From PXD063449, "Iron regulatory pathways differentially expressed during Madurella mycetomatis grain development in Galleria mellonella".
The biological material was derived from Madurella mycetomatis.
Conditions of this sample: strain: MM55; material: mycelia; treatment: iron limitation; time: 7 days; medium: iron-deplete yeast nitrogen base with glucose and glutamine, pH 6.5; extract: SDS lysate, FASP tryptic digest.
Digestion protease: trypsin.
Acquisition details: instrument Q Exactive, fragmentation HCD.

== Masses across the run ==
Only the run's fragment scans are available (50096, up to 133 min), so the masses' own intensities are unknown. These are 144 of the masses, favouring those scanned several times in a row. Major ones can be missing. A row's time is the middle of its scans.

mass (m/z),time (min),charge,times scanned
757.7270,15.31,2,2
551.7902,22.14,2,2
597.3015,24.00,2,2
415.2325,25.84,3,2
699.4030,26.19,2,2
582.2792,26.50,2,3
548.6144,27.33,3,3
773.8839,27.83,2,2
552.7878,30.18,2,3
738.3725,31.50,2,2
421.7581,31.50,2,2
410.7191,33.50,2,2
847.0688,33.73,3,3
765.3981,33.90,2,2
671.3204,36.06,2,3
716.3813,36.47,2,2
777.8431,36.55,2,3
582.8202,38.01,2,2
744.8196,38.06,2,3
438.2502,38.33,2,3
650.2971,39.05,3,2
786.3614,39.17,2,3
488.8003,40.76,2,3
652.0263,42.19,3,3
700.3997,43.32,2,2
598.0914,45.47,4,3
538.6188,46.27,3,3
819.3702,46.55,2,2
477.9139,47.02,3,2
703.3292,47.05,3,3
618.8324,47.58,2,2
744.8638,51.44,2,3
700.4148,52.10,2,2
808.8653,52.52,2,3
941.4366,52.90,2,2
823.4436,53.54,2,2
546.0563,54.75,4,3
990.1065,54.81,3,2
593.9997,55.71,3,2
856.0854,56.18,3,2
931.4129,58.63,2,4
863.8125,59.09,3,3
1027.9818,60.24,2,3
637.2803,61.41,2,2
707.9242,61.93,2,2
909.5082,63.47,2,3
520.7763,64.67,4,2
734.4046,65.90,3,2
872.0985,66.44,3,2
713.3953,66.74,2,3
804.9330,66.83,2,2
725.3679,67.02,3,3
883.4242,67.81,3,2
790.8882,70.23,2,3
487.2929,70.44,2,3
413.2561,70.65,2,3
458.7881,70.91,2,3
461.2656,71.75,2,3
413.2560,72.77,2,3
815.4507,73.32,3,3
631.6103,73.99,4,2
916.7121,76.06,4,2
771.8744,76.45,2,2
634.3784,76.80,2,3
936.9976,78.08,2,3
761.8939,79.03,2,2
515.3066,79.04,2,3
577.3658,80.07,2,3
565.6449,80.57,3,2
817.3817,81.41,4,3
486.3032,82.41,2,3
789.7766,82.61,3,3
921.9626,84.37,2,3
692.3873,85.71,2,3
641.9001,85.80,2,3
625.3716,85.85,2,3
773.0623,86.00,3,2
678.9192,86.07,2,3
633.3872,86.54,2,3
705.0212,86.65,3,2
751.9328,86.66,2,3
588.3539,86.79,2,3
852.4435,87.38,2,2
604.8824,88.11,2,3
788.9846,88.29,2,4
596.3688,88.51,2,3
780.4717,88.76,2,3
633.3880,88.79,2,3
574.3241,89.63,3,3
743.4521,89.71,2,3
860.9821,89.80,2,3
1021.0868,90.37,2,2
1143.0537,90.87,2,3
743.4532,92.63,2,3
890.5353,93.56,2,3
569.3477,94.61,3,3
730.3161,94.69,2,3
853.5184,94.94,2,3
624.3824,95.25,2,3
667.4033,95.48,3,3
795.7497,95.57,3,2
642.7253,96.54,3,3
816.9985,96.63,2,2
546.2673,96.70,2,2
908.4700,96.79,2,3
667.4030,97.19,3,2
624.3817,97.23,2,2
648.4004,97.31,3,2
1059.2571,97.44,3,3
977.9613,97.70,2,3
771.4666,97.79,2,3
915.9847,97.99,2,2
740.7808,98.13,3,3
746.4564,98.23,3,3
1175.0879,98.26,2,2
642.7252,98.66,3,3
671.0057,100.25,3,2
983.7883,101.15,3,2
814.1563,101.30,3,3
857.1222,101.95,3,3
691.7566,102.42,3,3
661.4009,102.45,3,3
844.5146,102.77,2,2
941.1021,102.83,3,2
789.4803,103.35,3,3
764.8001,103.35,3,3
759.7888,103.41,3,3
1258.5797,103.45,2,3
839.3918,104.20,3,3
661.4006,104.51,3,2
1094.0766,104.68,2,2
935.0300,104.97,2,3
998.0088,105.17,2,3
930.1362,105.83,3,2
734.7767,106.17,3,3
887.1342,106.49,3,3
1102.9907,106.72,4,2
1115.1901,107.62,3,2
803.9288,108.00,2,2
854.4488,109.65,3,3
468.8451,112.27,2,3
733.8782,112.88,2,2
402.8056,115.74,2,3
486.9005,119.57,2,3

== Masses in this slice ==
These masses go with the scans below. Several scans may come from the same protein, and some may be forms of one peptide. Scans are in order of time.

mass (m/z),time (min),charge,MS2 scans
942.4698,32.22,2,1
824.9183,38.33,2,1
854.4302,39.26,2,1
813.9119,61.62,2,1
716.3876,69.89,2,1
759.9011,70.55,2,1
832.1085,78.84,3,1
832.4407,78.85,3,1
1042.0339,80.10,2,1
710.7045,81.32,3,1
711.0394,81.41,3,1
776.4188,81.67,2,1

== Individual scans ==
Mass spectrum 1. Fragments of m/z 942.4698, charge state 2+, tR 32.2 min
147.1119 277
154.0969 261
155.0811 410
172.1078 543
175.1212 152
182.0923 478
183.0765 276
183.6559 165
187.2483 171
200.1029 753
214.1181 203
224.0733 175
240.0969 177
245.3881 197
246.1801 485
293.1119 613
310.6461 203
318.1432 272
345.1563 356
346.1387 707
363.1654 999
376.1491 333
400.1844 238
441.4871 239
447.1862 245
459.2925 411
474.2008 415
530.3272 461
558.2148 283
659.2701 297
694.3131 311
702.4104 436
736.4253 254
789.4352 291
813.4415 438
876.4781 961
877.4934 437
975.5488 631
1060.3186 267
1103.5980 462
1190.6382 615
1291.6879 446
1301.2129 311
Rank 1: QAYETTSGAVSSTAANVVK (near certain)
Source protein: Mitochondrial import inner membrane translocase subunit TIM44 (MMYC01_201805, A0A175WGP5)
Interpreted peaks:
147.11  y1
172.11  a2
182.09  b2-18
183.08  b2-17
200.10  b2
214.12  int NV
246.18  y2
293.11  int YE
345.16  b3-18
346.14  b3-17
363.17  b3
459.29  y4
474.20  b4-18
530.33  y5
694.31  b6
702.41  y7
789.44  y8
876.48  y9
975.55  y10
1103.60  y12
1190.64  y13
1291.69  y14

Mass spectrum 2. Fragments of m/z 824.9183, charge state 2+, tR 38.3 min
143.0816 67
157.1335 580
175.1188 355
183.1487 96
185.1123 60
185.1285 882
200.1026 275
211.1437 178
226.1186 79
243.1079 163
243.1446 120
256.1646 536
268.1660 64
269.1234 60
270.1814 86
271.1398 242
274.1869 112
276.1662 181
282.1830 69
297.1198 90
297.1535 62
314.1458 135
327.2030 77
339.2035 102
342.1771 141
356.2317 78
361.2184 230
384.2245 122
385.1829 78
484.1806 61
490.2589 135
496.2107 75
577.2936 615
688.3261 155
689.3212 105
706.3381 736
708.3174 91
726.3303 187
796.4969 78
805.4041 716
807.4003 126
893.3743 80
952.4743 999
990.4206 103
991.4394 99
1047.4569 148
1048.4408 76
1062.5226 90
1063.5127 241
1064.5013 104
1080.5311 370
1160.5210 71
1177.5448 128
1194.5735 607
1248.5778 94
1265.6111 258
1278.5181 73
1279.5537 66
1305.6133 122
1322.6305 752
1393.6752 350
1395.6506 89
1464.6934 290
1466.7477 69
Rank 1: ALAAGANQFVESESVR (near certain)
Source protein: Mitochondrial import inner membrane translocase subunit TIM44 (MMYC01_201805, A0A175WGP5)
Interpreted peaks:
143.08  int AA
157.13  a2
175.12  y1
185.13  b2
200.10  int AAG
243.11  int NQ
256.16  b3
271.14  int AAGA
274.19  y2
314.15  int ANQ
327.20  b4
356.23  a5
361.22  y3
384.22  b5
490.26  y4
577.29  y5
688.33  y6-18
706.34  y6
805.40  y7
952.47  y8
1062.52  y9-18
1063.51  y9-17
1080.53  y9
1177.54  y10-17
1194.57  y10
1248.58  y11-17
1265.61  y11
1305.61  y12-17
1322.63  y12
1393.68  y13
1464.69  y14

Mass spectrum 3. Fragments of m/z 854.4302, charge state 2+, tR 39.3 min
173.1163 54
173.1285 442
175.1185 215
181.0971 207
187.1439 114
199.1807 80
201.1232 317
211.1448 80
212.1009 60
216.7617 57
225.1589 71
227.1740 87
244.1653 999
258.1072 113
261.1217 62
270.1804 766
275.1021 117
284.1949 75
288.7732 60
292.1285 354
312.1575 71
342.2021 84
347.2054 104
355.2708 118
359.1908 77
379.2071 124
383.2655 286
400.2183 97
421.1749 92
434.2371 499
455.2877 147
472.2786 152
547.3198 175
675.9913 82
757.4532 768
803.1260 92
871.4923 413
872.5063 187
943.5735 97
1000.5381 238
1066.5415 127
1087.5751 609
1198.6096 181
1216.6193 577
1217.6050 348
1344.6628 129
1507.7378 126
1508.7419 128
Rank 1: TVYQESENPLISTAR (near certain)
Source protein: Mitochondrial import inner membrane translocase subunit TIM44 (MMYC01_201805, A0A175WGP5)
Interpreted peaks:
173.13  a2
175.12  y1
199.18  int LI-28
201.12  b2
211.14  int PL
212.10  int NP
227.17  int LI
258.11  int QE
292.13  int YQ
347.21  y3
421.17  int YQE
434.24  y4
547.32  y5
757.45  y7
871.49  y8
1000.54  y9
1087.58  y10
1198.61  y11-18
1216.62  y11
1344.66  y12
1507.74  y13
1508.74  y13 iso1

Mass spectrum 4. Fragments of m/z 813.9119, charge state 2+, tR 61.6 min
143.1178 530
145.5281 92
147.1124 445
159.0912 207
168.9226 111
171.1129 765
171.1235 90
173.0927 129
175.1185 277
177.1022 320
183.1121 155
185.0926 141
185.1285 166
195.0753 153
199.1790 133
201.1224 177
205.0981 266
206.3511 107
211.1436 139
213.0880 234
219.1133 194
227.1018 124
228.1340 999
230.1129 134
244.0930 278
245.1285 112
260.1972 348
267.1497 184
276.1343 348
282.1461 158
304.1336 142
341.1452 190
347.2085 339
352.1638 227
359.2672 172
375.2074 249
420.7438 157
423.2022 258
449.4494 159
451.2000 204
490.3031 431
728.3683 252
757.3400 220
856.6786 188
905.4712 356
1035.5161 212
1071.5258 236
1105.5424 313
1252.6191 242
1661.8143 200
Rank 1: VAGFFAENETAMVIK (near certain)
Source protein: Mitochondrial import inner membrane translocase subunit TIM44 (MMYC01_201805, A0A175WGP5)
Interpreted peaks:
143.12  a2
147.11  y1
171.11  b2
228.13  b3
260.20  y2
276.13  int AGF
304.13  int TAM
347.21  a4
352.16  int GFF
359.27  y3
375.21  b4
423.20  int AGFF
490.30  y4
905.47  y8
1105.54  y10
1252.62  y11

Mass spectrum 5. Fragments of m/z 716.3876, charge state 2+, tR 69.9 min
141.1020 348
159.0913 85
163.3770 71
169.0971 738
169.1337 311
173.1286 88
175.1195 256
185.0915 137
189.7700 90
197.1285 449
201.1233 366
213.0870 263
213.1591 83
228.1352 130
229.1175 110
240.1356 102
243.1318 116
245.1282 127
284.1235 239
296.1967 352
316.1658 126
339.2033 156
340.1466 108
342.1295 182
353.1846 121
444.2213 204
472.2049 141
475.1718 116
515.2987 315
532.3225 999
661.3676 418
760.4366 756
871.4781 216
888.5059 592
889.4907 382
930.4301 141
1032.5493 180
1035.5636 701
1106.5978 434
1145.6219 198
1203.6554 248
Rank 1: IDPAFQVEPFLR (near certain)
Source protein: Mitochondrial import inner membrane translocase subunit TIM44 (MMYC01_201805, A0A175WGP5)
Interpreted peaks:
141.10  int PA-28
169.10  int PA
175.12  y1
185.09  int DP-28
201.12  a2
213.09  int DP
228.14  int QV
229.12  b2
245.13  int PF
284.12  int DPA
316.17  int PAF
444.22  int PAFQ
515.30  y4-17
532.32  y4
661.37  y5
760.44  y6
1035.56  y8
1106.60  y9
1203.66  y10

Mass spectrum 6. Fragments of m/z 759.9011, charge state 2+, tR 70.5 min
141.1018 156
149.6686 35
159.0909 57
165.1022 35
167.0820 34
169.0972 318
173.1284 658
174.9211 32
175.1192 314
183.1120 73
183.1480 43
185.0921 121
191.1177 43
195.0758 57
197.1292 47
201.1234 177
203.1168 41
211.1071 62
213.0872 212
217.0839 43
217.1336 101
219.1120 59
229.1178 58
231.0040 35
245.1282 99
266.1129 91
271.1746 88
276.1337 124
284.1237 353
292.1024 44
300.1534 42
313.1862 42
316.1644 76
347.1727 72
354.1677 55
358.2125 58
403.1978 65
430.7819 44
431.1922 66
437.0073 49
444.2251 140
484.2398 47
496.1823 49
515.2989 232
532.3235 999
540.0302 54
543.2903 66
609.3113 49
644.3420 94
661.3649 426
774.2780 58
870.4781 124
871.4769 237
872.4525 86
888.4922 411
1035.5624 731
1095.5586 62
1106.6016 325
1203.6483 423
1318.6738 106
Relative to scan 5, the neutral mass is about 87.03 Da heavier. The peaks in common include that scan's y1, y4, y5, y8, y9 and y10.
Rank 1: SIDPAFQVEPFLR (near certain)
Source protein: Mitochondrial import inner membrane translocase subunit TIM44 (MMYC01_201805, A0A175WGP5)
Interpreted peaks:
141.10  int PA-28
169.10  int PA
173.13  a2
175.12  y1
183.11  b2-18
185.09  int DP-28
191.12  int AF-28
201.12  b2
213.09  int DP
217.13  int PF-28
219.11  int AF
229.12  int ID
245.13  int PF
271.17  y2-17
276.13  int FQ
284.12  int DPA
316.16  int PAF
347.17  int AFQ
358.21  int PFL
431.19  int DPAF
444.23  int PAFQ
484.24  b5
515.30  y4-17
532.32  y4
543.29  int PAFQV
644.34  y5-17
661.36  y5
870.48  y7-18
888.49  y7
1035.56  y8
1106.60  y9
1203.65  y10
1318.67  y11

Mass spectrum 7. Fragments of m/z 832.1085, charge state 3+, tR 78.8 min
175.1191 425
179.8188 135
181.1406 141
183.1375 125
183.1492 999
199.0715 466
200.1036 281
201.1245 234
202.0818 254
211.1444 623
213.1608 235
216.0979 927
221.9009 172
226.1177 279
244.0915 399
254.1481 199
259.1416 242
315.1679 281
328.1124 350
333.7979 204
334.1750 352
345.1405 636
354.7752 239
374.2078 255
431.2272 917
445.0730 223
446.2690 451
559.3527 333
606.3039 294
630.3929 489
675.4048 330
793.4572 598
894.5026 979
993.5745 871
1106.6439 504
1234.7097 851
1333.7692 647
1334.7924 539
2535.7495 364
Rank 1: TNELAAGMEDKVQLVTYAIGITR selected as M+1 (near certain)
Source protein: Mitochondrial import inner membrane translocase subunit TIM44 (MMYC01_201805, A0A175WGP5)
Interpreted peaks:
175.12  y1
199.07  b2-17
200.10  int AAG
201.12  int VT
213.16  int LV
216.10  b2
244.09  int NE
259.14  y2-17
328.11  b3-17
345.14  b3
446.27  y4
559.35  y5
630.39  y6
793.46  y7
894.50  y8
993.57  y9
1106.64  y10
1234.71  y11
1333.77  y12

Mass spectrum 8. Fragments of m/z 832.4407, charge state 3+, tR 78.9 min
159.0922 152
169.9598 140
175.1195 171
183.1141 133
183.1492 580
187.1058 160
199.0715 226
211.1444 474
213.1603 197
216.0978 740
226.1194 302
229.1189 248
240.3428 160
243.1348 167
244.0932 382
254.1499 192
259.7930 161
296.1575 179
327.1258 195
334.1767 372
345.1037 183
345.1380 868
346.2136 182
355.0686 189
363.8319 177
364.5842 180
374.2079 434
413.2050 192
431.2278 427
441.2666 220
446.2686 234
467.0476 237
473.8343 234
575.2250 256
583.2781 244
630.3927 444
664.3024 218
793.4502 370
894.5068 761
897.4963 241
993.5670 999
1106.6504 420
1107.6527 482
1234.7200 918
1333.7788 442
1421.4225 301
Rank 1: TNELAAGMEDKVQLVTYAIGITR selected as M+2 (near certain)
Source protein: Mitochondrial import inner membrane translocase subunit TIM44 (MMYC01_201805, A0A175WGP5)
Interpreted peaks:
175.12  y1
199.07  b2-17
213.16  int LV
216.10  b2
243.13  int EL
244.09  int NE
327.13  b3-18
345.14  b3
446.27  y4
583.28  b6-17
630.39  y6
793.45  y7
894.51  y8
993.57  y9
1106.65  y10
1107.65  y10 iso1
1234.72  y11
1333.78  y12

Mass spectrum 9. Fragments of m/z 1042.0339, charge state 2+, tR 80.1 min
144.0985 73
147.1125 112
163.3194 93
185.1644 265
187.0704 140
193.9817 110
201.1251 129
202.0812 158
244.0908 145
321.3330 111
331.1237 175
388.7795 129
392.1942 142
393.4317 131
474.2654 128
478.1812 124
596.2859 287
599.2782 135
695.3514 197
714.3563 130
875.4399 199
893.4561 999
Rank 1: VLSGGEFAIDSIPTVGFNMK selected as M+1 (very likely)
Source protein: ADP-ribosylation factor-like protein 8 (MMYC01_202603, A0A175WB94)
Interpreted peaks:
147.11  y1
185.16  a2
187.07  int GE
201.13  int LS
202.08  int SGG
244.09  int GGE
331.12  int SGGE
392.19  y3
596.29  y5
695.35  y6
875.44  y8-18
893.46  y8

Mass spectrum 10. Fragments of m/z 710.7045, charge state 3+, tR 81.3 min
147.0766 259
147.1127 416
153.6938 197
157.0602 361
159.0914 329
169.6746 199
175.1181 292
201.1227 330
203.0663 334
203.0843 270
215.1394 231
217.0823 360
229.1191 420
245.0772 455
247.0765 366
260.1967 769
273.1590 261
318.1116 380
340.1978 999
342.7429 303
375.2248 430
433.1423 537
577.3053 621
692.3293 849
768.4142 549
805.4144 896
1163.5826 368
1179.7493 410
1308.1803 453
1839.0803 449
Rank 1: SDLPNKLTVDELIDAMDLK (very likely)
Source protein: ADP-ribosylation factor-like protein 8 (MMYC01_202603, A0A175WB94)
Interpreted peaks:
147.11  y1
203.07  b2
260.20  y2
318.11  int DAM
340.20  int PNK
375.22  y3
433.14  int DAMD
577.31  y5
692.33  y6
805.41  y7

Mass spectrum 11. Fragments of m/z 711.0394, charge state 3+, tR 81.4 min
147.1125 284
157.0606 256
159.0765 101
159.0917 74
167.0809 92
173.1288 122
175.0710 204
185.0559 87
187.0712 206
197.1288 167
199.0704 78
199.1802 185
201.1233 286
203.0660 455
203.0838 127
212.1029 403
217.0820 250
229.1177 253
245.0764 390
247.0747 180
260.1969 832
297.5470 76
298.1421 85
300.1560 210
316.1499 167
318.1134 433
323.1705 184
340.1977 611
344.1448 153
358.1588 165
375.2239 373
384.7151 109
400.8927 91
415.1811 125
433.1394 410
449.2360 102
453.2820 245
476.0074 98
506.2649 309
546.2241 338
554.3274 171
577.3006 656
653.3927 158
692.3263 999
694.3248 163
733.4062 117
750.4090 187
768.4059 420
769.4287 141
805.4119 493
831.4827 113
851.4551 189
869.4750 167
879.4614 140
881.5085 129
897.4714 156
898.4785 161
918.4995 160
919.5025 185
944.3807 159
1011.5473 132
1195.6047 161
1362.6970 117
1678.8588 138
Rank 1: SDLPNKLTVDELIDAMDLK selected as M+1 (near certain)
Source protein: ADP-ribosylation factor-like protein 8 (MMYC01_202603, A0A175WB94)
Interpreted peaks:
147.11  y1
159.08  int DA-28
173.13  int TV-28
175.07  a2
185.06  b2-18
187.07  int DA
201.12  int TV
203.07  b2
203.08  int AM
212.10  int PN
217.08  int DE-28
229.12  int DL
245.08  int DE
247.07  int MD
260.20  y2
298.14  b3-18
300.16  int IDA
316.15  b3
318.11  int DAM
340.20  int PNK
344.14  int VDE
358.16  int DEL
375.22  y3
384.72  b7^2
433.14  int DAMD
453.28  int LPNK
506.26  y4
554.33  int PNKLT
577.30  y5
692.33  y6
750.41  b7-18
768.41  b14-18^2
805.41  y7
851.46  b8-18
869.48  b8
918.50  y8
919.50  y8 iso1

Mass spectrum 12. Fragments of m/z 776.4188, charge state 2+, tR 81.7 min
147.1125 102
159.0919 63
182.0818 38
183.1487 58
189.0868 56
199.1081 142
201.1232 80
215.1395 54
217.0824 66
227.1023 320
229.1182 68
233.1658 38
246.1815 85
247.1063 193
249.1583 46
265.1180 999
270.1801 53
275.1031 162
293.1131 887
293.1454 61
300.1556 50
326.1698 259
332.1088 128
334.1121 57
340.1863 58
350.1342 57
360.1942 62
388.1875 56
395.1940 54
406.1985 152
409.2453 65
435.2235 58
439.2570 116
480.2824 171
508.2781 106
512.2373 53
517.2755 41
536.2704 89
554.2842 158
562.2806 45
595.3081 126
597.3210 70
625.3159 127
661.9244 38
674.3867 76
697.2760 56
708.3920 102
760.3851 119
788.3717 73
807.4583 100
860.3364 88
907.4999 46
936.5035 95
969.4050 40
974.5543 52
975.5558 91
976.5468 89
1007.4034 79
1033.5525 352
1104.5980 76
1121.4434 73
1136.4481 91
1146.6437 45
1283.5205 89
Rank 1: EYILPEVLDAYVK (near certain)
Source protein: Mitochondrial import inner membrane translocase subunit TIM44 (MMYC01_201805, A0A175WGP5)
Interpreted peaks:
147.11  y1
199.11  int PE-28
201.12  int EV-28
227.10  int PE
229.12  int EV
246.18  y2
265.12  a2
275.10  b2-18
293.11  b2
300.16  int LDA
326.17  int PEV
340.19  int LPE
350.13  int DAY
388.19  b3-18
406.20  b3
409.25  y3
439.26  int LPEV
480.28  y4
508.28  y9-18^2
517.28  y9^2
554.28  int PEVLD
595.31  y5
625.32  int PEVLDA
708.39  y6
807.46  y7
936.50  y8
1033.55  y9
1146.64  y10

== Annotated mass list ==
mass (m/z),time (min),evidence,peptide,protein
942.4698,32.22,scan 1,QAYETTSGAVSSTAANVVK,Mitochondrial import inner membrane translocase subunit TIM44 (A0A175WGP5)
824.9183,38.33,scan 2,ALAAGANQFVESESVR,Mitochondrial import inner membrane translocase subunit TIM44 (A0A175WGP5)
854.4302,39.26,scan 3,TVYQESENPLISTAR,Mitochondrial import inner membrane translocase subunit TIM44 (A0A175WGP5)
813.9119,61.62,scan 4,VAGFFAENETAMVIK,Mitochondrial import inner membrane translocase subunit TIM44 (A0A175WGP5)
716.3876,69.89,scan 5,IDPAFQVEPFLR,Mitochondrial import inner membrane translocase subunit TIM44 (A0A175WGP5)
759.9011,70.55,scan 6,SIDPAFQVEPFLR,Mitochondrial import inner membrane translocase subunit TIM44 (A0A175WGP5)
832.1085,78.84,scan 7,TNELAAGMEDKVQLVTYAIGITR selected as M+1,Mitochondrial import inner membrane translocase subunit TIM44 (A0A175WGP5)
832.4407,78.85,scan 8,TNELAAGMEDKVQLVTYAIGITR selected as M+2,Mitochondrial import inner membrane translocase subunit TIM44 (A0A175WGP5)
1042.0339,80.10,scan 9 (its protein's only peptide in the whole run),VLSGGEFAIDSIPTVGFNMK selected as M+1,ADP-ribosylation factor-like protein 8 (A0A175WB94) (rests on one peptide)
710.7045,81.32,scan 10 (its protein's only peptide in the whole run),SDLPNKLTVDELIDAMDLK,ADP-ribosylation factor-like protein 8 (A0A175WB94) (rests on one peptide)
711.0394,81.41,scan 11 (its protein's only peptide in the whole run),SDLPNKLTVDELIDAMDLK selected as M+1,ADP-ribosylation factor-like protein 8 (A0A175WB94) (rests on one peptide)
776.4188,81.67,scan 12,EYILPEVLDAYVK,Mitochondrial import inner membrane translocase subunit TIM44 (A0A175WGP5)

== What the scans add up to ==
- Scans 1, 2, 3, 4, 5, 6, 7, 8 and 12: 8 peptides of Mitochondrial import inner membrane translocase subunit TIM44 (MMYC01_201805, A0A175WGP5). These scans cover residues 193-208, 212-230, 361-375, 381-395, 399-411, 415-427 and 502-524 of its 550 residues.
- Scans 9, 10 and 11: 2 peptides of ADP-ribosylation factor-like protein 8 (MMYC01_202603, A0A175WB94). These scans cover residues 39-58 and 132-150 of its 183 residues.